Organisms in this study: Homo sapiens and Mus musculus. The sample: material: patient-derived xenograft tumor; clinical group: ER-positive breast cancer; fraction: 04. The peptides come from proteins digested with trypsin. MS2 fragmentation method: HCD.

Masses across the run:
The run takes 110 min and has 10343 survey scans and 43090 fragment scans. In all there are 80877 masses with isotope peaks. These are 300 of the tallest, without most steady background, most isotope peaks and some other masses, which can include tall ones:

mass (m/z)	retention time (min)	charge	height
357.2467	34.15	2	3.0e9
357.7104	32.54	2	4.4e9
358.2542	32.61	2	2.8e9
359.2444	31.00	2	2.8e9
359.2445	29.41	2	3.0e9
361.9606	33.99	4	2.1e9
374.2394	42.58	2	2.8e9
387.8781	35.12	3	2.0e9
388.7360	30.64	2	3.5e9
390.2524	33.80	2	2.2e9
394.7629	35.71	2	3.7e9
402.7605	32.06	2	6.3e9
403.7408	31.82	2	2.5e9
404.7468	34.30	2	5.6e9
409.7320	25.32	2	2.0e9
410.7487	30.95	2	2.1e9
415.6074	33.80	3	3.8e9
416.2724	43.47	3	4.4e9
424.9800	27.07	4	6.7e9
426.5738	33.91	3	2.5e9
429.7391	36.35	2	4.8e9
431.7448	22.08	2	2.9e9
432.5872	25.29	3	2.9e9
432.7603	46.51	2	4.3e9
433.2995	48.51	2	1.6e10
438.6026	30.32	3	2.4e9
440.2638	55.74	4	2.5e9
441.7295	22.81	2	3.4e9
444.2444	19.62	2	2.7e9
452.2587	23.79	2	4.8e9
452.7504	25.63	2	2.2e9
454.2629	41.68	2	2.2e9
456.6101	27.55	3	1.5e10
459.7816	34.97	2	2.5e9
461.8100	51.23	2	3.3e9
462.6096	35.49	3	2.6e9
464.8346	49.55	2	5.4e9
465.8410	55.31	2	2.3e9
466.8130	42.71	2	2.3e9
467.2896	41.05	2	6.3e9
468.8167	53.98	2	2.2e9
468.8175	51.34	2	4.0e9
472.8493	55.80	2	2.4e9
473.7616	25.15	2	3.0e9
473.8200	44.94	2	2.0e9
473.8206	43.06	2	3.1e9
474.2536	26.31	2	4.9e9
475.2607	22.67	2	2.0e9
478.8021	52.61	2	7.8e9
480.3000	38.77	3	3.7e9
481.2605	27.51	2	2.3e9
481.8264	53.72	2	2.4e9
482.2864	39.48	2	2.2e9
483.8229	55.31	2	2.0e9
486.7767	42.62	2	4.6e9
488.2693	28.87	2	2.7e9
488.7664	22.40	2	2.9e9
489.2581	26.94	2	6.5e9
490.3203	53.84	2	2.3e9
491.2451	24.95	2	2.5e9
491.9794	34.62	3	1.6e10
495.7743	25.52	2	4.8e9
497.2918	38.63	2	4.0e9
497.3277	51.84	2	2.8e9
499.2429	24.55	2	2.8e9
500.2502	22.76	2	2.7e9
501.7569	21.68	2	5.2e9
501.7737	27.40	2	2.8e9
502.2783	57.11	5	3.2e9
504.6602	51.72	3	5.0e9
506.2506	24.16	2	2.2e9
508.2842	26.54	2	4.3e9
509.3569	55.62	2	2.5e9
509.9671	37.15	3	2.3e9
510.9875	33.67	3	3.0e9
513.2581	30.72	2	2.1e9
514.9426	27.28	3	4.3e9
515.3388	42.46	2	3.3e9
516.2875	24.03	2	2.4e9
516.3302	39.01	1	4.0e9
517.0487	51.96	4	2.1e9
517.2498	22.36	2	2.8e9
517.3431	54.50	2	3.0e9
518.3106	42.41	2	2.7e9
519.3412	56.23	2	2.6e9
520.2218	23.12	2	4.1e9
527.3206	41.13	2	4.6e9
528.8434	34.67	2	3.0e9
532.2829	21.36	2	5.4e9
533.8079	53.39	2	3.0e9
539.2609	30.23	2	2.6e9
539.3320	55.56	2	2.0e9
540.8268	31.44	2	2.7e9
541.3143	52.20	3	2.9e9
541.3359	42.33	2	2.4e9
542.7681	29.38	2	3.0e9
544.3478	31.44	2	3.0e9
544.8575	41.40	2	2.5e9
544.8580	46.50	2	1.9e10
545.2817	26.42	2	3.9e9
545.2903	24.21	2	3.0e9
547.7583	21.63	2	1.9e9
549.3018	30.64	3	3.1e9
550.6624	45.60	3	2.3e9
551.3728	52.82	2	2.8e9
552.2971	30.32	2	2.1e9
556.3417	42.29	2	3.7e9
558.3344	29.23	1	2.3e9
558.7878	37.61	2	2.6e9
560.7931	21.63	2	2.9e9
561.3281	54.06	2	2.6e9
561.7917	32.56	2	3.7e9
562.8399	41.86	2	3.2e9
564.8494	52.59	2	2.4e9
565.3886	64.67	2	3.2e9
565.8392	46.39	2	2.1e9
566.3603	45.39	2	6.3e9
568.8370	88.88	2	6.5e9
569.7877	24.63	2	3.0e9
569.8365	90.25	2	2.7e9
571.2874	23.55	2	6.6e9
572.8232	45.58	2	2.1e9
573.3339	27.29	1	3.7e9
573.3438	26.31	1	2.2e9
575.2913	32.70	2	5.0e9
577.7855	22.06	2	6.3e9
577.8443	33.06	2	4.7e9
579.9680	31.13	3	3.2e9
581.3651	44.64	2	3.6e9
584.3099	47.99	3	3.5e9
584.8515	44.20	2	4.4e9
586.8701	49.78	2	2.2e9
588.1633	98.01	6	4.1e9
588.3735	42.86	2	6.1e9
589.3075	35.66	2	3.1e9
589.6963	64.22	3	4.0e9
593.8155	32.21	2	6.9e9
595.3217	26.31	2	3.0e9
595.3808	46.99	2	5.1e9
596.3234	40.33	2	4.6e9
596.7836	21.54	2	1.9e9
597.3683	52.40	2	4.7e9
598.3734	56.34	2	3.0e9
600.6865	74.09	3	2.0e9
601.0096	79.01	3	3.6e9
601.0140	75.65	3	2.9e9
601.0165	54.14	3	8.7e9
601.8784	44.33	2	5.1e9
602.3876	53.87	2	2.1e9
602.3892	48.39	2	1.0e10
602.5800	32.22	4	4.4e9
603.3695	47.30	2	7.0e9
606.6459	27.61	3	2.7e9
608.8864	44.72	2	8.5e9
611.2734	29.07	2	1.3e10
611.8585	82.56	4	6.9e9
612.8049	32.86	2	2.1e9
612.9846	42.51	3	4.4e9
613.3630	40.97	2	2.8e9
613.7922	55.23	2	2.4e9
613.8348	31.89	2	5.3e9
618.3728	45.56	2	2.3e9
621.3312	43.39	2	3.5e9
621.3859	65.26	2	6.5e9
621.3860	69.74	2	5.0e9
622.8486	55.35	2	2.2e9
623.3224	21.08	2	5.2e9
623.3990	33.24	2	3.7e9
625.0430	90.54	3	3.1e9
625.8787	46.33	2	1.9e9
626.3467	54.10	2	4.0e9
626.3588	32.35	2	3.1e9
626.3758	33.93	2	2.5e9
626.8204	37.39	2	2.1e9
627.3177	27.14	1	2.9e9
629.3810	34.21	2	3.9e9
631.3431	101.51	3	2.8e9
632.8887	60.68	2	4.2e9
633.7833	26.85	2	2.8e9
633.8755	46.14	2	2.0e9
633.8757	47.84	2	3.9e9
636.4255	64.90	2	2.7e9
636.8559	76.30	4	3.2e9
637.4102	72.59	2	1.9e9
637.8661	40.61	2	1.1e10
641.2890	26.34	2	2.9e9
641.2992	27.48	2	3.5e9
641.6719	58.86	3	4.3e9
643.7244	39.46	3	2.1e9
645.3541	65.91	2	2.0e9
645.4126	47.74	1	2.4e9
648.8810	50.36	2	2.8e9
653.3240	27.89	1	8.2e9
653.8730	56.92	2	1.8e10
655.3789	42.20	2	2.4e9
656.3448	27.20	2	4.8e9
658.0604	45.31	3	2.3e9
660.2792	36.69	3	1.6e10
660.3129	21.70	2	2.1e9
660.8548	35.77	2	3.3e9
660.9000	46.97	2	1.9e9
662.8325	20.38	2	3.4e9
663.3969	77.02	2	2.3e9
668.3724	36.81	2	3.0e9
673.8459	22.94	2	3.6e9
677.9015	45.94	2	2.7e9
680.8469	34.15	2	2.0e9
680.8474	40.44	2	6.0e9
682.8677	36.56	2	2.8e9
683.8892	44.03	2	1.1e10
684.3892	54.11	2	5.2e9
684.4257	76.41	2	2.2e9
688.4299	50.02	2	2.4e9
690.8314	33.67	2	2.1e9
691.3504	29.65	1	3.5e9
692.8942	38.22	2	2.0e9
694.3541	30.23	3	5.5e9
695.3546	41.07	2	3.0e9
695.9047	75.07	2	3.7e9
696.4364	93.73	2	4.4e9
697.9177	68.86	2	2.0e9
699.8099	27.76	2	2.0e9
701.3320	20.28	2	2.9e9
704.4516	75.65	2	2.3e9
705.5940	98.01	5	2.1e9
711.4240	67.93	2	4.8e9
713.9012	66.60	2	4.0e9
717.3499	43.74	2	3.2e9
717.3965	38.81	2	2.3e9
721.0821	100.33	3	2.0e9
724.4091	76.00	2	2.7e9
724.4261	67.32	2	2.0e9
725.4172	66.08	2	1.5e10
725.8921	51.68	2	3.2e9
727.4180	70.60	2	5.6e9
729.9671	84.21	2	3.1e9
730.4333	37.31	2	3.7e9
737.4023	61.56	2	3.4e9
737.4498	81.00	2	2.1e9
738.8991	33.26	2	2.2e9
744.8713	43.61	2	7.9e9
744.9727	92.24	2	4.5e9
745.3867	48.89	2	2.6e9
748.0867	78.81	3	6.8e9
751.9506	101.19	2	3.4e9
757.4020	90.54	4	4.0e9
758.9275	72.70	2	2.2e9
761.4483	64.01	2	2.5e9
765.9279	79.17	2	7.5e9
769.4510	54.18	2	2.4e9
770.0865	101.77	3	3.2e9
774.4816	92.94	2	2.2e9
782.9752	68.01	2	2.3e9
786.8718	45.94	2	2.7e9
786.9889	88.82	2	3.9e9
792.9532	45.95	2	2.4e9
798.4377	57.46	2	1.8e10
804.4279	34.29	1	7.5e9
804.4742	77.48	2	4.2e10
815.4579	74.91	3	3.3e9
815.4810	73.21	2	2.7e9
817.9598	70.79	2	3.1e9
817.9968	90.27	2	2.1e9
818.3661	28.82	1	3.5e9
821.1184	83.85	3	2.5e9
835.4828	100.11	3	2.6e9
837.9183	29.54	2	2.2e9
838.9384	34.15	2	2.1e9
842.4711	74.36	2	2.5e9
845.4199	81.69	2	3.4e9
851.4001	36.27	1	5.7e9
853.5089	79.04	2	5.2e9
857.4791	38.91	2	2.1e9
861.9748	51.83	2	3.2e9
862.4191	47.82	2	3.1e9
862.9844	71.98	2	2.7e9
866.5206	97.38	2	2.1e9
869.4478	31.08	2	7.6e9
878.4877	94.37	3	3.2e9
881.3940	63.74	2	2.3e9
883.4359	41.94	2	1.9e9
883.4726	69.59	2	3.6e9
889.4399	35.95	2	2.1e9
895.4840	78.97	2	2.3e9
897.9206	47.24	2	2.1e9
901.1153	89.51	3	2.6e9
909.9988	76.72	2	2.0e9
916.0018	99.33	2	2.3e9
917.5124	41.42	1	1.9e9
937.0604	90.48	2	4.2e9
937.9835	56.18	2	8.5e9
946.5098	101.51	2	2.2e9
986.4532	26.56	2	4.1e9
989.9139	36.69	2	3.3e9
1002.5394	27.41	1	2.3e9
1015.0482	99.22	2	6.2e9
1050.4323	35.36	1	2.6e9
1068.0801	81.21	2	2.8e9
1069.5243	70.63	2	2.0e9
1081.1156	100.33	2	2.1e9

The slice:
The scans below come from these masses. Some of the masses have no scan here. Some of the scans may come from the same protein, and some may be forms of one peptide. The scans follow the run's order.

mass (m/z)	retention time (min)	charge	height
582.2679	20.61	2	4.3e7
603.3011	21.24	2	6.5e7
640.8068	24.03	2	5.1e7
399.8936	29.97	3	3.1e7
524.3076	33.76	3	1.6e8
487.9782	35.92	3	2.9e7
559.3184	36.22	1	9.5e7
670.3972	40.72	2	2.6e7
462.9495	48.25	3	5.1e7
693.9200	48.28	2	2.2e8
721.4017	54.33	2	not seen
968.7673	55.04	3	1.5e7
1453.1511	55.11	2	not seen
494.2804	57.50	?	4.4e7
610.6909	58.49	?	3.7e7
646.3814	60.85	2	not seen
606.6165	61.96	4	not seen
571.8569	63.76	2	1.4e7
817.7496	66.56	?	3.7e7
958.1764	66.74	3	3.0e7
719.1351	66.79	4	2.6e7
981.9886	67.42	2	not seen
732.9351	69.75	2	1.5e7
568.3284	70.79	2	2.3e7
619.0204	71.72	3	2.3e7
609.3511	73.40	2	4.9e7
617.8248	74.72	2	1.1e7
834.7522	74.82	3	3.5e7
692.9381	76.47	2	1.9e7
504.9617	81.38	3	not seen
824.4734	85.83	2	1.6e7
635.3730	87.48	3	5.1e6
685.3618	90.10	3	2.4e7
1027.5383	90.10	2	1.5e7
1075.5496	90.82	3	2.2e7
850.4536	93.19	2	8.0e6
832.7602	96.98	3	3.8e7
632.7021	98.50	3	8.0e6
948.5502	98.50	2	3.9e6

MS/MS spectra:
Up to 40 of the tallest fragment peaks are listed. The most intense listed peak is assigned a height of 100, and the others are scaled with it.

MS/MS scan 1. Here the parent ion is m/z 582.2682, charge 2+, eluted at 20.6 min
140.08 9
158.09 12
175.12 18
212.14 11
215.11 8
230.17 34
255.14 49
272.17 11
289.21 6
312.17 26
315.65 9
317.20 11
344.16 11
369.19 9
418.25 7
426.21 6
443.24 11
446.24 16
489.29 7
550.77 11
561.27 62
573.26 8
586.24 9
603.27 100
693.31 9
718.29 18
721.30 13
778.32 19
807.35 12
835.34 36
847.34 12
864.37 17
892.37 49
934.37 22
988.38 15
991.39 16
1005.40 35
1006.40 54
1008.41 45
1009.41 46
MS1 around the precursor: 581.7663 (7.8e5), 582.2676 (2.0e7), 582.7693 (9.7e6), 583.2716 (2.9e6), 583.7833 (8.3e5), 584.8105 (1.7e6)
Matched peaks:
y(1) 175.12
y(2) 272.17
y(5) 443.24
y(6) 603.27
y(7) 718.29
y(8) 847.34
b(1) 317.20
b(2) 446.24
b(3) 561.27
b(4) 721.30
b(5) 778.32
b(6) 835.34
b(7) 892.37
y(1)-NH3 158.09
y(2)-NH3 255.14
y(3)-NH3 312.17
y(4)-NH3 369.19
y(5)-NH3 426.21
y(6)-NH3 586.24
a(1) 289.21
a(2) 418.25
a(4) 693.31
a(6) 807.35
a(7) 864.37
precursor-H2O^2+ 573.26
cleaved tag 230.17
Hits:
1. (+229.16)-SEDC(+57.02)GGGPR | 0.99
Source protein: Transcription factor 20 (TCF20, Q9UGU0, Homo sapiens)

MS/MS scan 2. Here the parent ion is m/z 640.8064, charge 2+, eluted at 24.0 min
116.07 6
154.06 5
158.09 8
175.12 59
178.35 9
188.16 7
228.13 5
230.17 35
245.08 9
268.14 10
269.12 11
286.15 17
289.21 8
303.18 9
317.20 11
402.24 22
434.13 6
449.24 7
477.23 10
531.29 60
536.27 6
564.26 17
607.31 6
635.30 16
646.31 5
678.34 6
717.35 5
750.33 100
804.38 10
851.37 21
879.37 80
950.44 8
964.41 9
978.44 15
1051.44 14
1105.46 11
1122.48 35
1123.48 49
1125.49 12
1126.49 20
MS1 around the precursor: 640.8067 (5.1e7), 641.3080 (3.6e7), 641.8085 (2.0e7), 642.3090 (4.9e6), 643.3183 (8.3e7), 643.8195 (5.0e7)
Matched peaks:
y(1) 175.12
y(2) 303.18
y(3) 402.24
y(4) 531.29
y(5) 646.31
y(6) 717.35
y(7) 804.38
y(8) 964.41
b(1) 317.20
b(2) 477.23
b(3) 564.26
b(4) 635.30
b(5) 750.33
b(6) 879.37
b(7) 978.44
y(1)-NH3 158.09
y(2)-NH3 286.15
a(1) 289.21
a(2) 449.24
a(3) 536.27
a(4) 607.31
a(6) 851.37
a(7) 950.44
internal VQ 228.13
internal DE 245.08
internal C(+57.02)SAD 434.13
cleaved tag 230.17
Hits:
1. (+229.16)-SC(+57.02)SADEVQR | 0.99
Source protein: Heterogeneous nuclear ribonucleoprotein H (HNRNPH1, P31943, Homo sapiens)

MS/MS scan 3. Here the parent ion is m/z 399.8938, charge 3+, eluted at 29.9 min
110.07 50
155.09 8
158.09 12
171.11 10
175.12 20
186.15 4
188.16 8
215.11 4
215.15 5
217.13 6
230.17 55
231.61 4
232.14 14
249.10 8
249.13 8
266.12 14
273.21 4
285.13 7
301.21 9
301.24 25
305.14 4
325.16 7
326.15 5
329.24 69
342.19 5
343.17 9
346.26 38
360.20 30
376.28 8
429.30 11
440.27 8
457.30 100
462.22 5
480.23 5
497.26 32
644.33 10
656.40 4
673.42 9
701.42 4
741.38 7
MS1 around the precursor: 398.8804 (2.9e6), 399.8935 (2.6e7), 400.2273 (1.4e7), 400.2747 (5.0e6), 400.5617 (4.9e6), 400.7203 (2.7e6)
Matched peaks:
y(1) 175.12
y(2) 232.14
y(3) 360.20
y(4) 497.26
y(4)^2+ 249.13
y(5) 644.33
y(6) 741.38
b(1) 329.24
b(2) 457.30
b(4) 701.42
y(1)-NH3 158.09
y(2)-NH3 215.11
y(3)-H2O 342.19
y(3)-NH3 343.17
y(4)-NH3 480.23
b(2)-NH3 440.27
a(1) 301.24
a(2) 429.30
a(4) 673.42
internal HQ 266.12
internal FH 285.13
imm. H 110.07
cleaved tag 230.17
Hits:
1. (+229.16)-VQPFHQGR | 0.99
Source protein: Actin-like protein 8 (ACTL8, Q9H568, Homo sapiens)

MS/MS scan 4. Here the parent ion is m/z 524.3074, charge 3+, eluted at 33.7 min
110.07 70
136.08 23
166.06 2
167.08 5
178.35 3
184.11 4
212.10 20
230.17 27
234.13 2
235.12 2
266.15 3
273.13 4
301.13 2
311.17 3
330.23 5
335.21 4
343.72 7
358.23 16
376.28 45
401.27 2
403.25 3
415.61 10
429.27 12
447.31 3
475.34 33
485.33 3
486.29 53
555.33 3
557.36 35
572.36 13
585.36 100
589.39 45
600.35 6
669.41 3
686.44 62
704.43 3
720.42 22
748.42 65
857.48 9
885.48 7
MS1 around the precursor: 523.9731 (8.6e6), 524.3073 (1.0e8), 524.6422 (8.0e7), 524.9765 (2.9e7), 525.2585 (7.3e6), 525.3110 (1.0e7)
Matched peaks:
y(1) 376.28
y(2) 475.34
y(3) 589.39
y(4) 686.44
y(4)^2+ 343.72
b(1) 358.23
b(2) 429.27
b(3) 486.29
b(4) 585.36
b(5) 748.42
b(6) 885.48
y(3)-NH3 572.36
y(4)-NH3 669.41
y(4)-NH3^2+ 335.21
a(1) 330.23
a(2) 401.27
a(4) 557.36
a(5) 720.42
a(6) 857.48
internal PN-CO 184.11
internal PN 212.10
internal HP 235.12
internal YH-CO 273.13
internal YH 301.13
internal PNV 311.17
imm. H 110.07
imm. Y 136.08
cleaved tag 230.17
Hits:
1. (+229.16)-QAGVYHPNVK(+229.16) | 0.99
Source protein: Cytosolic 5'-nucleotidase 3A (NT5C3A, Q9H0P0, Homo sapiens)

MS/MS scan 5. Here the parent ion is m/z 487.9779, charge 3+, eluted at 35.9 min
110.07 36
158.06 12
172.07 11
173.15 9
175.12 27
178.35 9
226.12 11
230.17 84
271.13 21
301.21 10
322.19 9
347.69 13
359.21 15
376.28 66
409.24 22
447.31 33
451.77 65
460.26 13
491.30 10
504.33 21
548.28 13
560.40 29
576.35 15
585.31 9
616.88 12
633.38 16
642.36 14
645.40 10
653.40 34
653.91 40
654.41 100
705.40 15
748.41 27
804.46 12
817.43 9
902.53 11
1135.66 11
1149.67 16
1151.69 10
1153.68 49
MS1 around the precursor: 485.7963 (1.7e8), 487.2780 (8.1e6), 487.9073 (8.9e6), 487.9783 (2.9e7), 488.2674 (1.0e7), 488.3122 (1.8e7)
Matched peaks:
y(1) 376.28
y(2) 447.31
y(3) 560.40
y(5) 804.46
b(1) 301.21
b(4) 902.53
b(4)^2+ 451.77
cleaved tag 230.17
Hits:
1. (+229.16)-AK(+229.16)EDLAK(+229.16) | 0.95
Source protein: Myosin-4 (Myh4, Q5SX39, Mus musculus) (or a close relative)

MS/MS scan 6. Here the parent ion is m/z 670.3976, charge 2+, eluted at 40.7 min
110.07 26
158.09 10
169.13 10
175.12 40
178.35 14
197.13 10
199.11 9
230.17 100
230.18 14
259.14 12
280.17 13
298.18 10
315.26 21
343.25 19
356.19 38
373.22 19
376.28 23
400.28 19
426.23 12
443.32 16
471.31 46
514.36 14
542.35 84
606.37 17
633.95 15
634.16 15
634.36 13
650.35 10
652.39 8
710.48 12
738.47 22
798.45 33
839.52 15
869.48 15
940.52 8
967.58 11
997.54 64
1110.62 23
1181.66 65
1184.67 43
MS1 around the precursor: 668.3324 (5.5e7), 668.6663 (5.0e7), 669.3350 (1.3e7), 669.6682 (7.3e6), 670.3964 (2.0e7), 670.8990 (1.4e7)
Matched peaks:
y(1) 175.12
y(3) 373.22
y(7) 798.45
y(8) 869.48
y(9) 940.52
y(10) 997.54
b(1) 343.25
b(2) 400.28
b(3) 471.31
b(4) 542.35
b(6) 738.47
b(7) 839.52
b(8) 967.58
y(1)-NH3 158.09
y(2)-NH3 259.14
y(3)-NH3 356.19
a(1) 315.26
a(3) 443.32
a(4) 514.36
a(6) 710.48
internal PV-CO 169.13
internal PV 197.13
internal PT 199.11
internal PVT-H2O 280.17
internal PVT 298.18
internal PVTQ 426.23
cleaved tag 230.17
Hits:
1. (+229.16)-LGAAPVTQPTR | 0.99
Source protein: Collagen alpha-1(XVI) chain (COL16A1, Q07092, Homo sapiens)

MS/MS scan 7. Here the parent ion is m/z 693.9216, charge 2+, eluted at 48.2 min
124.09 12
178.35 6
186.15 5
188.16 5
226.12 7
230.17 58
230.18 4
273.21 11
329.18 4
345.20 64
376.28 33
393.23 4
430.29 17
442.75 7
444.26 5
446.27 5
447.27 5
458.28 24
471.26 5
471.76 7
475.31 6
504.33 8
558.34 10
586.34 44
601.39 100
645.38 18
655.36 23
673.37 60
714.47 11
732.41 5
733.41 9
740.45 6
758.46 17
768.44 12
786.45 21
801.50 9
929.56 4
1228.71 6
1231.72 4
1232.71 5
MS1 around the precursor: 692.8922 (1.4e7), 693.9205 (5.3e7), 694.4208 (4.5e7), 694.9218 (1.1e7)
Matched peaks:
y(1) 376.28
y(2) 504.33
y(3) 601.39
y(4) 714.47
y(5) 801.50
y(6) 929.56
b(1) 345.20
b(2) 458.28
b(3) 586.34
b(4) 673.37
b(5) 786.45
b(4)-H2O 655.36
b(5)-H2O 768.44
a(2) 430.29
a(3) 558.34
a(4) 645.38
a(5) 758.46
internal PQ 226.12
internal IQS 329.18
cleaved tag 230.17
Hits:
1. (+229.16)-DIQSLPQK(+229.16) | 0.99
Source protein: EH domain-containing protein 4 (EHD4, Q9H223, Homo sapiens)

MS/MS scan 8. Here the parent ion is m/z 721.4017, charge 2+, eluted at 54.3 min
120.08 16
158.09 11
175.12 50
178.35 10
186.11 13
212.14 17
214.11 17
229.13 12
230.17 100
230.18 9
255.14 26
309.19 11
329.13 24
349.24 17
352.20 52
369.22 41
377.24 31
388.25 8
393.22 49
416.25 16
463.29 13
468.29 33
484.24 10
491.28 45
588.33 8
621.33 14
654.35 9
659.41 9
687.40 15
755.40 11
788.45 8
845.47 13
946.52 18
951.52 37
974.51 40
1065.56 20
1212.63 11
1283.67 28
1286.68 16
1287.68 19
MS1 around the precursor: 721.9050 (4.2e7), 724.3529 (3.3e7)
Matched peaks:
y(1) 175.12
y(3) 369.22
y(4) 468.29
y(6) 654.35
y(7) 755.40
y(9) 951.52
y(10) 1065.56
b(1) 377.24
b(2) 491.28
b(3) 588.33
b(4) 687.40
b(5) 788.45
b(6) 845.47
b(7) 974.51
y(1)-NH3 158.09
y(2)-NH3 255.14
y(3)-NH3 352.20
a(1) 349.24
a(2) 463.29
a(4) 659.41
a(7) 946.52
internal PVTGE 484.24
imm. F 120.08
cleaved tag 230.17
Hits:
1. (+229.16)-FNPVTGEVPPR | 0.99
Source protein: Hemopexin (Hpx, Q91X72, Mus musculus)

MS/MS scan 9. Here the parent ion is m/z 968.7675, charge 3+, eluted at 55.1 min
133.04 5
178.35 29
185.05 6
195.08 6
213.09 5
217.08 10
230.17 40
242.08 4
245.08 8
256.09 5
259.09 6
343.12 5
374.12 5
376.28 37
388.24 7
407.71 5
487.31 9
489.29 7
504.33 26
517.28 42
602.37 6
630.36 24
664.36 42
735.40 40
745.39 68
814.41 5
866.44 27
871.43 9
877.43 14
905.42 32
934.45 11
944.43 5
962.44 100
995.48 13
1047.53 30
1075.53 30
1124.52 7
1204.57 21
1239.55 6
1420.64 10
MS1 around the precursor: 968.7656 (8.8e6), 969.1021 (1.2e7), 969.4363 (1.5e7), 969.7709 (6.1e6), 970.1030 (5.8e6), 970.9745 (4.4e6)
Matched peaks:
y(1) 376.28
y(2) 504.33
y(3) 664.36
y(4) 735.40
y(5) 866.44
y(6) 995.48
y(7) 1124.52
y(8) 1239.55
b(2) 388.24
b(3) 517.28
b(4) 630.36
b(5) 745.39
b(6) 905.42
b(7) 962.44
b(8) 1075.53
b(9) 1204.57
b(11) 1420.64
y(2)-NH3 487.31
b(7)-H2O 944.43
a(3) 489.29
a(4) 602.37
a(6) 877.43
a(7) 934.45
a(8) 1047.53
internal TD 217.08
internal DE 245.08
internal EE 259.09
internal DEE 374.12
imm. C(cam) 133.04
cleaved tag 230.17
Hits:
1. (+229.16)-GTELDC(+57.02)GIETDSGTDEEMAC(+57.02)QK(+229.16) | 0.99
Source protein: Caspase-3 (Casp3, P70677, Mus musculus)

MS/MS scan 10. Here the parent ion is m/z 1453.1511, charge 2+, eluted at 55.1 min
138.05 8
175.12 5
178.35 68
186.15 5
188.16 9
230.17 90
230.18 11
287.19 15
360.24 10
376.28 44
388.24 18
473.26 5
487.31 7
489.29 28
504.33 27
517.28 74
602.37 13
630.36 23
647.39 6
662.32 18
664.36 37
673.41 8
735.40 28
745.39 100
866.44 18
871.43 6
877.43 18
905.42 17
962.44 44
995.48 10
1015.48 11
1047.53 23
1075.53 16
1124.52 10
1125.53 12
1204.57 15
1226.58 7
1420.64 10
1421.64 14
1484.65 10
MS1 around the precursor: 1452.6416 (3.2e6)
Matched peaks:
y(1) 376.28
y(2) 504.33
y(3) 664.36
y(4) 735.40
y(5) 866.44
y(6) 995.48
y(7) 1124.52
y(11) 1484.65
b(1) 287.19
b(2) 388.24
b(3) 517.28
b(4) 630.36
b(5) 745.39
b(6) 905.42
b(7) 962.44
b(8) 1075.53
b(9) 1204.57
b(11) 1420.64
y(2)-NH3 487.31
a(2) 360.24
a(3) 489.29
a(4) 602.37
a(6) 877.43
a(8) 1047.53
cleaved tag 230.17
y(7) 13C 1125.53
b(11) 13C 1421.64
Hits:
1. (+229.16)-GTELDC(+57.02)GIETDSGTDEEMAC(+57.02)QK(+229.16) with an M+1 precursor | 0.99
Source protein: Caspase-3 (Casp3, P70677, Mus musculus)

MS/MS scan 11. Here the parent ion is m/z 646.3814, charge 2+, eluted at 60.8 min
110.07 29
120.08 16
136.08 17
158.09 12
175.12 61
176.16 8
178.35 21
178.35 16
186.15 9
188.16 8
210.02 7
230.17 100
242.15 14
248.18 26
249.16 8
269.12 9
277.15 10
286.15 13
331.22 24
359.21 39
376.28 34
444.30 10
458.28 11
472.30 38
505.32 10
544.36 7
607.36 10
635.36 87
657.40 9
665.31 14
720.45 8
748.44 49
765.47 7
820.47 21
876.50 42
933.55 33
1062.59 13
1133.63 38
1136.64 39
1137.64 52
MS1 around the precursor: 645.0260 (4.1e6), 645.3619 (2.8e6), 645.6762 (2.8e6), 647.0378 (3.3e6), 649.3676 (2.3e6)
Matched peaks:
y(1) 175.12
y(5) 657.40
y(6) 820.47
y(7) 933.55
b(1) 359.21
b(2) 472.30
b(3) 635.36
b(4) 748.44
b(5) 876.50
y(1)-NH3 158.09
y(2)-NH3 286.15
a(1) 331.22
a(2) 444.30
a(3) 607.36
a(4) 720.45
internal IQ 242.15
internal IY-CO 249.16
internal IY 277.15
imm. Y 136.08
cleaved tag 230.17
Hits:
1. (+229.16)-EIYIQLQR | 0.99
Source protein: EH domain-containing protein 4 (EHD4, Q9H223, Homo sapiens)

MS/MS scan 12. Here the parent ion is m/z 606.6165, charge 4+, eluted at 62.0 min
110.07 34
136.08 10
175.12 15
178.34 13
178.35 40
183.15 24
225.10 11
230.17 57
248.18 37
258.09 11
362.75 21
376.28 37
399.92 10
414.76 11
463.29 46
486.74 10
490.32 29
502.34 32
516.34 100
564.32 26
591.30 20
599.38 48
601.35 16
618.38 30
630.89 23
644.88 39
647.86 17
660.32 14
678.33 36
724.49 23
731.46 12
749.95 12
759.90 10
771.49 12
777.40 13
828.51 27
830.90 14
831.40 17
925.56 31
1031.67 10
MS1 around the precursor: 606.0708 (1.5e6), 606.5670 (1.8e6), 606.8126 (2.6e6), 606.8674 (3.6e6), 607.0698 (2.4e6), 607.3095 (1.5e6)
Matched peaks:
y(1) 376.28
y(2) 490.32
y(3) 618.38
y(4) 731.46
y(5) 828.51
y(5)^2+ 414.76
y(6) 925.56
y(6)^2+ 463.29
b(2) 724.49
b(2)^2+ 362.75
b(5) 1031.67
b(5)^2+ 516.34
b(7)^2+ 644.88
b(9)^2+ 749.95
y(3)-NH3 601.35
internal PC(+57.02) 258.09
imm. H 110.07
cleaved tag 230.17
Hits:
1. (+229.16)-HK(+229.16)PPLPC(+57.02)PLPPLQNK(+229.16) | 0.99
Source protein: Transcription factor 20 (TCF20, Q9UGU0, Homo sapiens)

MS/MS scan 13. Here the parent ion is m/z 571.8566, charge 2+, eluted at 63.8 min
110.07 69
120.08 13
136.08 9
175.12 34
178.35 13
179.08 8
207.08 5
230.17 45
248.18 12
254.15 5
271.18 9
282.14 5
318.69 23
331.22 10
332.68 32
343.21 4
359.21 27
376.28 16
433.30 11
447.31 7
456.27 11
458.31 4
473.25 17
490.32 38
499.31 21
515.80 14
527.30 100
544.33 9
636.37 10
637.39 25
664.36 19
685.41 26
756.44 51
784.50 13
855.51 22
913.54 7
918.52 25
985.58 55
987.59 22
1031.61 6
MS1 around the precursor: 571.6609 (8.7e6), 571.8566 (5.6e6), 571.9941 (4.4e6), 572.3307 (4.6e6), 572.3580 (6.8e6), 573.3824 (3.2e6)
Matched peaks:
y(1) 175.12
y(4) 458.31
y(7) 784.50
b(1) 359.21
b(2) 473.25
b(4) 685.41
b(5) 756.44
b(6) 855.51
y(2)-NH3 271.18
a(1) 331.22
a(3) 544.33
cleaved tag 230.17
Hits:
1. (+229.16)-ENVLAVIR | 0.99
Source protein: Cochlin (COCH, O43405, Homo sapiens)

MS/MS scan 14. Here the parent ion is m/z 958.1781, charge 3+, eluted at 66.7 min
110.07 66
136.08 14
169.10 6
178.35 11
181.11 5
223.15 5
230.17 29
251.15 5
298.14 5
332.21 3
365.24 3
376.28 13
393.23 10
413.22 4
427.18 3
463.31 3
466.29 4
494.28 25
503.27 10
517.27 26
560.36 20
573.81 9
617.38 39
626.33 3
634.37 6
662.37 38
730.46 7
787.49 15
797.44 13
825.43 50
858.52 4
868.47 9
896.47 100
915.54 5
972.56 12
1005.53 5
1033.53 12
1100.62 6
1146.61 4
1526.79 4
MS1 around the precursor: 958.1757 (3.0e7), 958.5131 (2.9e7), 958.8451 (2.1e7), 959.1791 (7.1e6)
Matched peaks:
y(1) 376.28
y(2) 463.31
y(3) 560.36
y(4) 617.38
y(5) 730.46
y(6) 787.49
y(7) 858.52
y(8) 915.54
y(9) 972.56
y(11) 1100.62
y(15) 1526.79
b(1) 393.23
b(2) 494.28
b(4) 662.37
b(5) 825.43
b(6) 896.47
b(7) 1033.53
b(7)^2+ 517.27
b(8) 1146.61
b(8)^2+ 573.81
y(2)-H2O^2+ 223.15
a(1) 365.24
a(2) 466.29
a(4) 634.37
a(5) 797.44
a(6) 868.47
a(7) 1005.53
internal PA 169.10
internal HL 251.15
internal PAE 298.14
internal PAEE 427.18
imm. H 110.07
imm. Y 136.08
cleaved tag 230.17
Hits:
1. (+229.16)-YTPAYAHLVTPAEEGAGGAGLGPSK(+229.16) | 0.99
Source protein: Peroxisomal targeting signal 1 receptor (PEX5, P50542, Homo sapiens)

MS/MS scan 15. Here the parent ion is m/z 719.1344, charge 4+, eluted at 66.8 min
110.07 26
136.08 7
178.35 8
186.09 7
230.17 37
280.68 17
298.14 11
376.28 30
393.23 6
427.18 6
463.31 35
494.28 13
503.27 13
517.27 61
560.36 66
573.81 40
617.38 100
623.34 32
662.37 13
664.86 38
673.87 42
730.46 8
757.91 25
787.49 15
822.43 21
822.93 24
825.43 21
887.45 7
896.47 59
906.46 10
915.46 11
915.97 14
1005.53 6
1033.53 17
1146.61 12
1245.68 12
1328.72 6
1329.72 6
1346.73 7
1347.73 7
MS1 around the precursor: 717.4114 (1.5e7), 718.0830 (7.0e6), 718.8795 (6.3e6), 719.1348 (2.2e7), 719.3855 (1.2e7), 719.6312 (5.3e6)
Matched peaks:
y(1) 376.28
y(2) 463.31
y(3) 560.36
y(3)^2+ 280.68
y(4) 617.38
y(5) 730.46
y(6) 787.49
b(1) 393.23
b(2) 494.28
b(4) 662.37
b(5) 825.43
b(6) 896.47
b(7) 1033.53
b(7)^2+ 517.27
b(8) 1146.61
b(8)^2+ 573.81
b(9) 1245.68
b(9)^2+ 623.34
b(10) 1346.73
b(10)^2+ 673.87
b(12)^2+ 757.91
b(13)^2+ 822.43
b(15)^2+ 915.46
b(10)-H2O 1328.72
b(10)-H2O^2+ 664.86
b(15)-H2O^2+ 906.46
a(7) 1005.53
internal GAG 186.09
internal PAE 298.14
internal PAEE 427.18
imm. H 110.07
imm. Y 136.08
cleaved tag 230.17
b(13)^2+ 13C 822.93
b(15)^2+ 13C 915.97
b(10)-H2O 13C 1329.72
b(10) 13C 1347.73
Hits:
1. (+229.16)-YTPAYAHLVTPAEEGAGGAGLGPSK(+229.16) with an M+1 precursor | 0.99
Source protein: Peroxisomal targeting signal 1 receptor (PEX5, P50542, Homo sapiens)

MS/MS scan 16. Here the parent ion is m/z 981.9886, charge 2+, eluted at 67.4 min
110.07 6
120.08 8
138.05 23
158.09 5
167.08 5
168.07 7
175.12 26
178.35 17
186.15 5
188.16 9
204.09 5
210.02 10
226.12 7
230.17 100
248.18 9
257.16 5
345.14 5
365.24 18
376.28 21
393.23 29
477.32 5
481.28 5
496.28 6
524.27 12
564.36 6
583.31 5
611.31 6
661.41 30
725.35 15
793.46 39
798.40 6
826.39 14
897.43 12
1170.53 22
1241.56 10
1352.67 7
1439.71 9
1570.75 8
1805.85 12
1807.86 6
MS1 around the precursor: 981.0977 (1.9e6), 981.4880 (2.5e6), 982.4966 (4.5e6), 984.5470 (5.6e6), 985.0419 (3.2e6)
Matched peaks:
y(1) 175.12
y(7) 793.46
y(14) 1352.67
y(15) 1439.71
y(16) 1570.75
b(1) 393.23
b(2) 524.27
b(3) 611.31
b(5) 725.35
b(6) 826.39
b(7) 897.43
b(10) 1170.53
b(11) 1241.56
y(1)-NH3 158.09
y(2)-NH3 257.16
a(1) 365.24
a(2) 496.28
a(3) 583.31
a(6) 798.40
internal ATGD 345.14
imm. F 120.08
cleaved tag 230.17
Hits:
1. (+229.16)-YMSGGTATGDAISFTVR | 0.99
Source protein: Cochlin (COCH, O43405, Homo sapiens)

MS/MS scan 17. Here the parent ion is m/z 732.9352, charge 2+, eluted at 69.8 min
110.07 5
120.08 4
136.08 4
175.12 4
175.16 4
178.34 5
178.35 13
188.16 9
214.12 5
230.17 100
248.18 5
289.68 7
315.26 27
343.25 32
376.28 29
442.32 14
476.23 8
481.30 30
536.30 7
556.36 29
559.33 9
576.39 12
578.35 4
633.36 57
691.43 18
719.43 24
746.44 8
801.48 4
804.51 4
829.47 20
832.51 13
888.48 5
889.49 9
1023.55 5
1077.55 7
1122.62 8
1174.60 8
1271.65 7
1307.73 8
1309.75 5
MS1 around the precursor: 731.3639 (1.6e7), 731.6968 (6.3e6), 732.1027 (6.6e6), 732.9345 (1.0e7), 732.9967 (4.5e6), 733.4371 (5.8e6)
Matched peaks:
y(1) 376.28
y(2) 536.30
y(3) 633.36
y(4) 746.44
y(6) 1023.55
y(7) 1122.62
b(1) 343.25
b(2) 442.32
b(3) 556.36
b(4) 719.43
b(5) 832.51
a(1) 315.26
a(4) 691.43
a(5) 804.51
internal VN 214.12
imm. Y 136.08
cleaved tag 230.17
Hits:
1. (+229.16)-IVNYLPC(+57.02)K(+229.16) | 0.99
Source protein: Actin-like protein 8 (ACTL8, Q9H568, Homo sapiens)

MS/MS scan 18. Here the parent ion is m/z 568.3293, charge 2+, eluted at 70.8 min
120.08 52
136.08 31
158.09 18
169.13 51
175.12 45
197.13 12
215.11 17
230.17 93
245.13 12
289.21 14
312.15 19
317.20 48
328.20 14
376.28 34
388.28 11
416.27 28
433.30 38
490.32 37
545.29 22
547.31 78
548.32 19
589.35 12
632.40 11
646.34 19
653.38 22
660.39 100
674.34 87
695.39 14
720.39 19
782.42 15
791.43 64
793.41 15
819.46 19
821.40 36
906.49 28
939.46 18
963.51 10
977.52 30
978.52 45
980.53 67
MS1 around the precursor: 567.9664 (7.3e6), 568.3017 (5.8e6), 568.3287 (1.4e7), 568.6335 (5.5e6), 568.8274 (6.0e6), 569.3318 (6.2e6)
Matched peaks:
y(1) 175.12
y(5) 589.35
y(6) 720.39
y(7) 819.46
b(1) 317.20
b(2) 416.27
b(3) 547.31
b(4) 660.39
b(5) 791.43
y(1)-NH3 158.09
y(2)-NH3 215.11
y(3)-NH3 328.20
a(1) 289.21
a(2) 388.28
a(4) 632.40
cleaved tag 230.17
Hits:
1. (+229.16)-SVMLMLGR | 0.99
Source protein: RAB11-binding protein RELCH (Relch, Q148V7, Mus musculus)

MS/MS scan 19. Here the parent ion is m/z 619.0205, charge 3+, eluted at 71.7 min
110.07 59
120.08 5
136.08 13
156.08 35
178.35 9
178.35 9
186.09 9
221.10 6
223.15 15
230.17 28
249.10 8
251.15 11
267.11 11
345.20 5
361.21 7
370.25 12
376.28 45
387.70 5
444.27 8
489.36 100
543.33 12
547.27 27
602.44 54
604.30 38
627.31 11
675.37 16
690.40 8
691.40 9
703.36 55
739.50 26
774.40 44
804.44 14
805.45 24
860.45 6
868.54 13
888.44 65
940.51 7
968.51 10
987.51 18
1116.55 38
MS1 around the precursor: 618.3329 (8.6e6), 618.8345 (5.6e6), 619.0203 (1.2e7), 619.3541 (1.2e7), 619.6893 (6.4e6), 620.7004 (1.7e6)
Matched peaks:
y(1) 376.28
y(2) 489.36
y(3) 602.44
y(4) 739.50
y(4)^2+ 370.25
y(5) 868.54
b(1) 361.21
b(3) 547.27
b(4) 604.30
b(5) 703.36
b(6) 774.40
b(7) 888.44
b(8) 987.51
b(9) 1116.55
b(10)^2+ 627.31
a(5) 675.37
a(7) 860.45
internal AN 186.09
internal HI-CO 223.15
internal EH-H2O 249.10
internal HI 251.15
internal EH 267.11
imm. H 110.07
cleaved tag 230.17
Hits:
1. (+229.16)-MADGVANVEHILK(+229.16) | 0.99
Source protein: Cytosolic 5'-nucleotidase 3A (NT5C3A, Q9H0P0, Homo sapiens)

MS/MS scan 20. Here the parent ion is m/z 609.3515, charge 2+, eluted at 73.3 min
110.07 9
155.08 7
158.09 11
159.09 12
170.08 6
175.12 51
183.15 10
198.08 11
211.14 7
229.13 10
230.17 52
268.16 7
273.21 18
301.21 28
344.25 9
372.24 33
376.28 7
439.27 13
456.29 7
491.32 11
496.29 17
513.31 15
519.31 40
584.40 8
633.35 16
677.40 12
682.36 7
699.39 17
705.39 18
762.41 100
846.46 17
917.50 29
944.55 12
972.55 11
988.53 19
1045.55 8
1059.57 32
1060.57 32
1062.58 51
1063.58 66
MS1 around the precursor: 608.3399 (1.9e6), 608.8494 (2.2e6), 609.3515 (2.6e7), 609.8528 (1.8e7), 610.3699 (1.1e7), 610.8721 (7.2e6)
Matched peaks:
y(1) 175.12
y(4) 456.29
y(5) 513.31
y(6) 699.39
y(7) 846.46
y(8) 917.50
b(1) 301.21
b(2) 372.24
b(3) 519.31
b(4) 705.39
b(5) 762.41
b(7) 972.55
y(1)-NH3 158.09
y(2)-NH3 229.13
y(4)-NH3 439.27
y(5)-NH3 496.29
y(6)-NH3 682.36
a(1) 273.21
a(2) 344.25
a(3) 491.32
a(4) 677.40
a(7) 944.55
internal GP 155.08
internal PL-CO 183.15
internal PL 211.14
internal GPL 268.16
imm. W 159.09
cleaved tag 230.17
Hits:
1. (+229.16)-AAFWGPLAR | 0.99
Source protein: Acetyl-coenzyme A synthetase 2-like, mitochondrial (ACSS1, Q9NUB1, Homo sapiens)

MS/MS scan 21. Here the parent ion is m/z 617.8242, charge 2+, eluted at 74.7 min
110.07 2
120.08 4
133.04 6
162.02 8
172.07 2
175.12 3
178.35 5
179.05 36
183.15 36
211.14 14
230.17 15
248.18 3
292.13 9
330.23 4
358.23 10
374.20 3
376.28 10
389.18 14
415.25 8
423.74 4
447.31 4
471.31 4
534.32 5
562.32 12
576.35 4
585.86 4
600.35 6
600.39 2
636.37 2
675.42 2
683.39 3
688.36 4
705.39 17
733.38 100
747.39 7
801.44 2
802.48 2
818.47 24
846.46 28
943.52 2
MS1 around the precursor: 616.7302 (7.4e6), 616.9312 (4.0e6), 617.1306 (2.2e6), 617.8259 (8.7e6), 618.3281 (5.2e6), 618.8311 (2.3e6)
Matched peaks:
y(1) 179.05
y(2) 292.13
y(3) 389.18
b(1) 358.23
b(2) 415.25
b(3) 562.32
b(5) 733.38
b(6) 846.46
b(7) 943.52
a(1) 330.23
a(3) 534.32
a(5) 705.39
a(6) 818.47
internal GN 172.07
internal LP-CO 183.15
internal LP 211.14
imm. F 120.08
imm. C(cam) 133.04
cleaved tag 230.17
Hits:
1. (+229.16)-QGFGNLPIC(+57.02) | 0.99
Source protein: C-1-tetrahydrofolate synthase, cytoplasmic (MTHFD1, P11586, Homo sapiens) (or a close relative)

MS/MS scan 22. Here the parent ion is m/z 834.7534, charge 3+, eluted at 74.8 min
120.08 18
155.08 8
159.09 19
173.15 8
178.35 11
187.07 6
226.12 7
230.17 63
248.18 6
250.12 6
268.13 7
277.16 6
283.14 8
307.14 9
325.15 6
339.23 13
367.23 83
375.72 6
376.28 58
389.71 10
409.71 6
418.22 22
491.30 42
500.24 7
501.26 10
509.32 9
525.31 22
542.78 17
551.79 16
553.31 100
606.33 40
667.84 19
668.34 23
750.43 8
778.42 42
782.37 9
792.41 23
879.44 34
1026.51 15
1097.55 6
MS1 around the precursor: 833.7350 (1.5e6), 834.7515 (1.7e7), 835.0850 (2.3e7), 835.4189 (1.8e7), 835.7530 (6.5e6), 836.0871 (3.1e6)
Matched peaks:
y(1) 376.28
y(2) 491.30
y(3) 606.33
y(4) 792.41
y(5) 879.44
y(6) 1026.51
y(7) 1097.55
b(1) 367.23
b(2) 553.31
b(2)^2+ 277.16
b(4) 778.42
b(4)^2+ 389.71
b(5)^2+ 418.22
b(10)^2+ 667.84
b(5)-NH3^2+ 409.71
b(7)-H2O^2+ 501.26
b(8)-H2O^2+ 551.79
a(1) 339.23
a(2) 525.31
a(4) 750.43
internal GP 155.08
internal DA 187.07
internal PQ 226.12
internal PQG 283.14
internal PSTVD 500.24
imm. F 120.08
imm. W 159.09
cleaved tag 230.17
b(10)^2+ 13C 668.34
Hits:
1. (+229.16)-HWPQGPSTVDAAFSWDDK(+229.16) | 0.99
Source protein: Hemopexin (Hpx, Q91X72, Mus musculus)

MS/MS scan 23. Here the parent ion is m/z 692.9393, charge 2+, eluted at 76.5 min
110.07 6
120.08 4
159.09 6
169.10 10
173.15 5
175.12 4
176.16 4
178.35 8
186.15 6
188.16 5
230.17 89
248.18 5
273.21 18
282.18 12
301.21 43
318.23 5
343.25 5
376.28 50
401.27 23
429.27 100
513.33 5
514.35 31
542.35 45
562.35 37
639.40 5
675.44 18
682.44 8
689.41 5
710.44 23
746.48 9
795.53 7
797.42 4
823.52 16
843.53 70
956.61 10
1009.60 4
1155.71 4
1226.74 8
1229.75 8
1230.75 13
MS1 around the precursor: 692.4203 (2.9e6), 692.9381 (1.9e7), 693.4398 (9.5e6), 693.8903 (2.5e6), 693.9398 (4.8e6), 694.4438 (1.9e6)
Matched peaks:
y(1) 376.28
y(2) 562.35
y(3) 675.44
y(4) 746.48
y(5) 843.53
y(6) 956.61
b(1) 301.21
b(2) 429.27
b(3) 542.35
b(4) 639.40
b(5) 710.44
b(6) 823.52
b(7) 1009.60
a(1) 273.21
a(2) 401.27
a(3) 514.35
a(5) 682.44
a(6) 795.53
internal PA 169.10
internal LPA 282.18
imm. W 159.09
cleaved tag 230.17
Hits:
1. (+229.16)-AQLPALWK(+229.16) | 0.99
Source protein: Deoxyribonuclease-2-alpha (DNASE2, O00115, Homo sapiens)

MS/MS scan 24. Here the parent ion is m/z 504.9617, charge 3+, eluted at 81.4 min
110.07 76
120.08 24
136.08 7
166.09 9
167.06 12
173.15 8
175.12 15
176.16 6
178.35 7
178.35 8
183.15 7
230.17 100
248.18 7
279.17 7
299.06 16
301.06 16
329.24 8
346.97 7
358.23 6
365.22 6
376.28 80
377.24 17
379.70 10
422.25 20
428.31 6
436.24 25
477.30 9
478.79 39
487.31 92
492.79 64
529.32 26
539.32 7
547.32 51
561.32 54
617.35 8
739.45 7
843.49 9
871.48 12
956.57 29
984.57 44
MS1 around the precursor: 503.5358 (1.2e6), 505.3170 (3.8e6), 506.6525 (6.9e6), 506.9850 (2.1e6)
Matched peaks:
y(1) 166.09
y(2) 279.17
y(4) 529.32
b(4)^2+ 379.70
b(5) 871.48
b(5)^2+ 436.24
b(6) 984.57
b(6)^2+ 492.79
b(7)^2+ 561.32
a(5) 843.49
a(6) 956.57
imm. H 110.07
imm. F 120.08
cleaved tag 230.17
Hits:
1. (+229.16)-ERDQLLHILF | 0.99
Source protein: RAB11-binding protein RELCH (Relch, Q148V7, Mus musculus)

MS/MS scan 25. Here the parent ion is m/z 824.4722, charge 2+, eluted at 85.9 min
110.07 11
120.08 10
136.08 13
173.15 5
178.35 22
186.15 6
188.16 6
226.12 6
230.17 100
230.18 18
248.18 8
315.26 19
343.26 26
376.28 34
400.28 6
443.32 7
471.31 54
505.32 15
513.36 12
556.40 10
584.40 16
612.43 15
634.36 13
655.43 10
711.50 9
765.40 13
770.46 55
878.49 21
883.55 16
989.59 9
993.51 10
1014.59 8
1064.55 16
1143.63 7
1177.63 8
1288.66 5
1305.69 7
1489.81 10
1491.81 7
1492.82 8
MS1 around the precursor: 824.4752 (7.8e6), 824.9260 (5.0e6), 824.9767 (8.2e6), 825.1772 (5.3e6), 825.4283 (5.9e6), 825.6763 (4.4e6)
Matched peaks:
y(1) 376.28
y(2) 505.32
y(3) 634.36
y(4) 765.40
y(5) 878.49
y(6) 993.51
y(7) 1064.55
y(8) 1177.63
y(9) 1305.69
b(1) 343.26
b(2) 471.31
b(3) 584.40
b(4) 655.43
b(5) 770.46
b(6) 883.55
b(7) 1014.59
b(8) 1143.63
y(9)-NH3 1288.66
a(1) 315.26
a(2) 443.32
a(3) 556.40
cleaved tag 230.17
Hits:
1. (+229.16)-IQIADLMEEK(+229.16) | 0.99
Source protein: Gamma-interferon-inducible protein 16 (IFI16, Q16666, Homo sapiens) (or a close relative)

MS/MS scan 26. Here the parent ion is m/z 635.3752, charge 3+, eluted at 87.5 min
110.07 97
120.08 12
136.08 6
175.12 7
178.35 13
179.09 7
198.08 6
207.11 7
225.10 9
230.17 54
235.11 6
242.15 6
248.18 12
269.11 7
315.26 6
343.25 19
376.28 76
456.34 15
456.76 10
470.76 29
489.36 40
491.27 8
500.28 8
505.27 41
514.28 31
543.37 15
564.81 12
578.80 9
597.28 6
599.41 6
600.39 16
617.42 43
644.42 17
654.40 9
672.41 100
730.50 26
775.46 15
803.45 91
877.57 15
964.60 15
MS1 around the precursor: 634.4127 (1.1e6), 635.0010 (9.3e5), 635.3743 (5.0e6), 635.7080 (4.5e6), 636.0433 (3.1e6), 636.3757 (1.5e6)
Matched peaks:
y(1) 376.28
y(2) 489.36
y(3) 617.42
y(4) 730.50
y(5) 877.57
y(6) 964.60
b(1) 343.25
b(2) 456.34
b(3) 543.37
b(4) 672.41
b(5) 803.45
b(6)^2+ 470.76
b(7)^2+ 514.28
y(3)-H2O 599.41
y(3)-NH3 600.39
b(4)-H2O 654.40
b(7)-H2O^2+ 505.27
b(8)-H2O^2+ 578.80
a(1) 315.26
a(4) 644.42
a(5) 775.46
internal SF-CO 207.11
internal HS 225.10
internal SF 235.11
internal IQ 242.15
internal MH 269.11
imm. H 110.07
imm. F 120.08
cleaved tag 230.17
Hits:
1. (+229.16)-LISEMHSFIQIK(+229.16) | 0.99
Source protein: Gamma-interferon-inducible protein 16 (IFI16, Q16666, Homo sapiens)

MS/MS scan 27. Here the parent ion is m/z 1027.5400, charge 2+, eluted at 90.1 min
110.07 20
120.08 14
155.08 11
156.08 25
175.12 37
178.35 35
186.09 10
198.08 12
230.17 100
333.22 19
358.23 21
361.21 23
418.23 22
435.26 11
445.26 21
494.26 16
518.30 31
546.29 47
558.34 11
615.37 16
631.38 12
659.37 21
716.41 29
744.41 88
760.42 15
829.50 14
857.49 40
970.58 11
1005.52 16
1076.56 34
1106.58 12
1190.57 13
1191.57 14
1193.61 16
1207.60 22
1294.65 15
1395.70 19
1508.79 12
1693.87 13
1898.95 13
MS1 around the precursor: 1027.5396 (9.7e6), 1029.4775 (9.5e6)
Matched peaks:
y(1) 175.12
y(10) 1106.58
y(11) 1193.61
y(12) 1294.65
y(13) 1395.70
y(14) 1508.79
y(16) 1693.87
b(1) 361.21
b(2) 418.23
b(3) 546.29
b(4) 659.37
b(5) 760.42
b(8) 1005.52
b(9) 1076.56
b(10) 1207.60
b(10)-NH3 1190.57
a(1) 333.22
a(3) 518.30
a(4) 631.38
internal GQ 186.09
imm. F 120.08
cleaved tag 230.17
b(10)-NH3 13C 1191.57
Hits:
1. (+229.16)-MGQLTTSGAMLANVFQR | 0.99
Source protein: RAB11-binding protein RELCH (Relch, Q148V7, Mus musculus)

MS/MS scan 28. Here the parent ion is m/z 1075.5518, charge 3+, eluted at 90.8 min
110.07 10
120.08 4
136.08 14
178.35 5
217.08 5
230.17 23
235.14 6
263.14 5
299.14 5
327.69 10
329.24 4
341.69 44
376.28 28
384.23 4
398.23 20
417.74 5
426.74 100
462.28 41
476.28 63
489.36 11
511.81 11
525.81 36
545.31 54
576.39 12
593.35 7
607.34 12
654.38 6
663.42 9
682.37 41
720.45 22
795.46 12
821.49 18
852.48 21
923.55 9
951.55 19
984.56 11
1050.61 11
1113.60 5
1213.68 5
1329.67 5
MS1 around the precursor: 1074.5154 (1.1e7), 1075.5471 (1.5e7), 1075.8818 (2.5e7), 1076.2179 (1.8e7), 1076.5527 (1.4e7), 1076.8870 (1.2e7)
Matched peaks:
y(1) 376.28
y(2) 489.36
y(3) 576.39
y(4) 663.42
y(5) 720.45
y(6) 821.49
y(7) 984.56
y(8) 1113.60
y(10) 1329.67
b(1) 329.24
b(3) 545.31
b(4) 682.37
b(4)^2+ 341.69
b(5) 795.46
b(5)^2+ 398.23
b(6) 852.48
b(6)^2+ 426.74
b(7) 951.55
b(7)^2+ 476.28
b(8) 1050.61
b(8)^2+ 525.81
b(9) 1213.68
b(9)^2+ 607.34
b(6)-H2O^2+ 417.74
a(4) 654.38
a(7) 923.55
internal TD 217.08
internal VY-CO 235.14
internal VY 263.14
imm. H 110.07
imm. F 120.08
imm. Y 136.08
cleaved tag 230.17
Hits:
1. (+229.16)-VTDHLGVVYYVGDTFSEEYTGSSLK(+229.16) | 0.99
Source protein: DnaJ homolog subfamily B member 12 (DNAJB12, Q9NXW2, Homo sapiens)

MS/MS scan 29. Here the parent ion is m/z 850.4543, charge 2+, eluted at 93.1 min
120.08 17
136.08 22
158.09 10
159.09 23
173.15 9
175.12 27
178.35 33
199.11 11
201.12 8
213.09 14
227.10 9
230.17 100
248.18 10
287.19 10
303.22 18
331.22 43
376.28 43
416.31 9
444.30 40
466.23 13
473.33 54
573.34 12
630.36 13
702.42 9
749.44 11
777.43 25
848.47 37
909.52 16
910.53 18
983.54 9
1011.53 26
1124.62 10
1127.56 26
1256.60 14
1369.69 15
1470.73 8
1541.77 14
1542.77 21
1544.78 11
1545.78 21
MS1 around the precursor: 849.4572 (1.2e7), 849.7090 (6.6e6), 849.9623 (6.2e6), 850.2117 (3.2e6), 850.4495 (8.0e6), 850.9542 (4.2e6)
Matched peaks:
y(1) 175.12
y(10) 1127.56
y(11) 1256.60
y(12) 1369.69
b(1) 331.22
b(2) 444.30
b(3) 573.34
b(4) 630.36
b(5) 777.43
b(6) 848.47
b(7) 1011.53
b(8) 1124.62
y(1)-NH3 158.09
a(1) 303.22
a(2) 416.31
a(5) 749.44
a(7) 983.54
imm. F 120.08
imm. Y 136.08
imm. W 159.09
cleaved tag 230.17
Hits:
1. (+229.16)-TIEGFAYLWSGAR | 0.99
Source protein: Heterogeneous nuclear ribonucleoprotein U-like protein 1 (HNRNPUL1, Q9BUJ2, Homo sapiens)

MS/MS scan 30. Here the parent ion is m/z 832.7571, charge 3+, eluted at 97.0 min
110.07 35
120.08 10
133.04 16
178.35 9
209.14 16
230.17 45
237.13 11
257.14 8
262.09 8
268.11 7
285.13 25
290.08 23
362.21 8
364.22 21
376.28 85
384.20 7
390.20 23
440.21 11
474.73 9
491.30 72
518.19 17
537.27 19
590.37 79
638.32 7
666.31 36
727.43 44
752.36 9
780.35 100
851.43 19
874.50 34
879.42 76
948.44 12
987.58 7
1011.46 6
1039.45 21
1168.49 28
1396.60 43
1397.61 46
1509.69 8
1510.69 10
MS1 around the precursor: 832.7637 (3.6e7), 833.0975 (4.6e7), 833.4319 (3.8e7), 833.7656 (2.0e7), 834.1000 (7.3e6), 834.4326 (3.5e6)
Matched peaks:
y(1) 376.28
y(2) 491.30
y(3) 590.37
y(4) 727.43
y(4)^2+ 364.22
y(5) 874.50
y(6) 987.58
b(1) 390.20
b(2) 537.27
b(3) 666.31
b(4) 780.35
b(5) 879.42
b(6) 1039.45
b(7) 1168.49
b(9) 1396.60
b(10) 1509.69
a(1) 362.21
a(3) 638.32
a(4) 752.36
a(5) 851.43
a(6) 1011.46
internal HV-CO 209.14
internal HV 237.13
internal FH-CO 257.14
internal C(+57.02)E-CO 262.09
internal FH 285.13
internal C(+57.02)E 290.08
internal FHV 384.20
internal C(+57.02)ELD 518.19
imm. H 110.07
imm. F 120.08
imm. C(cam) 133.04
cleaved tag 230.17
b(9) 13C 1397.61
b(10) 13C 1510.69
Hits:
1. (+229.16)-C(+57.02)FENVC(+57.02)ELDLIFHVDK(+229.16) | 0.99
Source protein: AP-3 complex subunit sigma-1 (AP3S1, Q92572, Homo sapiens)

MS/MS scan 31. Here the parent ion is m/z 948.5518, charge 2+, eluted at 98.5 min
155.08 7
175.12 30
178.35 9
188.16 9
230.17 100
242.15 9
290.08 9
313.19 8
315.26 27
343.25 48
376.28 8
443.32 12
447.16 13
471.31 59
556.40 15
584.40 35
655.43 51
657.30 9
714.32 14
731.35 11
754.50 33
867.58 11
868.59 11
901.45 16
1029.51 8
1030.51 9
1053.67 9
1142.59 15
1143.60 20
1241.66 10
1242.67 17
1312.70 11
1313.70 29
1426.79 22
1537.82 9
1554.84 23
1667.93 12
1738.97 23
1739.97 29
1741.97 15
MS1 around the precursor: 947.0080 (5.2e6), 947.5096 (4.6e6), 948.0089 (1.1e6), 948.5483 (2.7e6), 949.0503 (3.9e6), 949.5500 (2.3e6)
Matched peaks:
y(1) 175.12
y(6) 731.35
y(8) 901.45
y(9) 1029.51
y(10) 1142.59
y(11) 1241.66
y(12) 1312.70
b(1) 343.25
b(2) 471.31
b(3) 584.40
b(4) 655.43
b(5) 754.50
b(6) 867.58
y(3)-NH3 447.16
y(5)-NH3 657.30
y(6)-NH3 714.32
a(1) 315.26
a(2) 443.32
a(3) 556.40
internal GP 155.08
internal QL 242.15
internal C(+57.02)E 290.08
internal QLA 313.19
cleaved tag 230.17
b(6) 13C 868.59
y(9) 13C 1030.51
y(10) 13C 1143.60
Hits:
1. (+229.16)-LQLAVLQGLGPLC(+57.02)ER | 0.99
Source protein: TELO2-interacting protein 1 homolog (TTI1, O43156, Homo sapiens)

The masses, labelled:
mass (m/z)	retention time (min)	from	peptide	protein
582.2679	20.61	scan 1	(+229.16)-SEDC(+57.02)GGGPR	TCF20
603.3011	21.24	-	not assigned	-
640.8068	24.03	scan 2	(+229.16)-SC(+57.02)SADEVQR	HNRNPH1
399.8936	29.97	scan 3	(+229.16)-VQPFHQGR	ACTL8
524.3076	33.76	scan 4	(+229.16)-QAGVYHPNVK(+229.16)	NT5C3A
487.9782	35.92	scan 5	(+229.16)-AK(+229.16)EDLAK(+229.16)	Myh4 (or a close relative)
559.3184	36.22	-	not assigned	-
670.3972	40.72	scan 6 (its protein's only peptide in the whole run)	(+229.16)-LGAAPVTQPTR	COL16A1 (rests on one peptide)
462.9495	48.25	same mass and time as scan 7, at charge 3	(+229.16)-DIQSLPQK(+229.16)	EHD4
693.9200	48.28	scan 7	(+229.16)-DIQSLPQK(+229.16)	EHD4
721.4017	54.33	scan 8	(+229.16)-FNPVTGEVPPR	Hpx
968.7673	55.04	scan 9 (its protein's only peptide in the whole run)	(+229.16)-GTELDC(+57.02)GIETDSGTDEEMAC(+57.02)QK(+229.16)	Casp3 (rests on one peptide)
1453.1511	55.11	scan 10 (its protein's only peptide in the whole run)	(+229.16)-GTELDC(+57.02)GIETDSGTDEEMAC(+57.02)QK(+229.16) with an M+1 precursor	Casp3 (rests on one peptide)
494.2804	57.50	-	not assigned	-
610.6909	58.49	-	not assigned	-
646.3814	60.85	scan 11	(+229.16)-EIYIQLQR	EHD4
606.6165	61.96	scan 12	(+229.16)-HK(+229.16)PPLPC(+57.02)PLPPLQNK(+229.16)	TCF20
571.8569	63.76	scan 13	(+229.16)-ENVLAVIR	COCH
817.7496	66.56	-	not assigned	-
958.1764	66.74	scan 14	(+229.16)-YTPAYAHLVTPAEEGAGGAGLGPSK(+229.16)	PEX5
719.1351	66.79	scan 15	(+229.16)-YTPAYAHLVTPAEEGAGGAGLGPSK(+229.16) with an M+1 precursor	PEX5
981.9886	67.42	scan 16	(+229.16)-YMSGGTATGDAISFTVR	COCH
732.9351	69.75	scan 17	(+229.16)-IVNYLPC(+57.02)K(+229.16)	ACTL8
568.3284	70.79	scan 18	(+229.16)-SVMLMLGR	Relch
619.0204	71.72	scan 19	(+229.16)-MADGVANVEHILK(+229.16)	NT5C3A
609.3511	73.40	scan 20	(+229.16)-AAFWGPLAR	ACSS1
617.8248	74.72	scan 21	(+229.16)-QGFGNLPIC(+57.02)	MTHFD1 (or a close relative)
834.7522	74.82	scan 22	(+229.16)-HWPQGPSTVDAAFSWDDK(+229.16)	Hpx
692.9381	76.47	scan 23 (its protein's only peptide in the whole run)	(+229.16)-AQLPALWK(+229.16)	DNASE2 (rests on one peptide)
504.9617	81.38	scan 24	(+229.16)-ERDQLLHILF	Relch
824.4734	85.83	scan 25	(+229.16)-IQIADLMEEK(+229.16)	IFI16 (or a close relative)
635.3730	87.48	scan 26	(+229.16)-LISEMHSFIQIK(+229.16)	IFI16
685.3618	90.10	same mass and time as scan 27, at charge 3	(+229.16)-MGQLTTSGAMLANVFQR	Relch
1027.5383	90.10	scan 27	(+229.16)-MGQLTTSGAMLANVFQR	Relch
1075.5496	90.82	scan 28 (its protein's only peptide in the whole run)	(+229.16)-VTDHLGVVYYVGDTFSEEYTGSSLK(+229.16)	DNAJB12 (rests on one peptide)
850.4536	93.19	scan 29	(+229.16)-TIEGFAYLWSGAR	HNRNPUL1
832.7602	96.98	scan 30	(+229.16)-C(+57.02)FENVC(+57.02)ELDLIFHVDK(+229.16)	AP3S1
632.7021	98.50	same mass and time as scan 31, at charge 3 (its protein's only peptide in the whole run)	(+229.16)-LQLAVLQGLGPLC(+57.02)ER	TTI1 (rests on one peptide)
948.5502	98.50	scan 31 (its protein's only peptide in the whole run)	(+229.16)-LQLAVLQGLGPLC(+57.02)ER	TTI1 (rests on one peptide)

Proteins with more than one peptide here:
- Scans 1 and 12: 2 peptides of Transcription factor 20 (TCF20, Q9UGU0, Homo sapiens). These scans cover residues 1792-1800 and 1932-1946 of its 1960 residues.
- Scans 3 and 17: 2 peptides of Actin-like protein 8 (ACTL8, Q9H568, Homo sapiens). These scans cover residues 32-39 and 157-164 of its 366 residues.
- Scans 4 and 19: 2 peptides of Cytosolic 5'-nucleotidase 3A (NT5C3A, Q9H0P0, Homo sapiens). These scans cover residues 216-225 and 284-296 of its 336 residues.
- Scans 7 and 11: 2 peptides of EH domain-containing protein 4 (EHD4, Q9H223, Homo sapiens). These scans cover residues 284-291 and 340-347 of its 541 residues.
- Scans 8 and 22: 2 peptides of Hemopexin (Hpx, Q91X72, Mus musculus). These scans cover residues 208-218 and 298-315 of its 460 residues.
- Scans 13 and 16: 2 peptides of Cochlin (COCH, O43405, Homo sapiens). These scans cover residues 428-435 and 439-455 of its 550 residues.
- Scans 18, 24 and 27: 3 peptides of RAB11-binding protein RELCH (Relch, Q148V7, Mus musculus). These scans cover residues 518-525, 558-567 and 1198-1214 of its 1216 residues.
- Scans 25 and 26: 2 peptides of Gamma-interferon-inducible protein 16 (IFI16, Q16666, Homo sapiens). These scans cover residues 46-55 and 378-389 of its 785 residues. 1 of the peptides could also come from a close relative.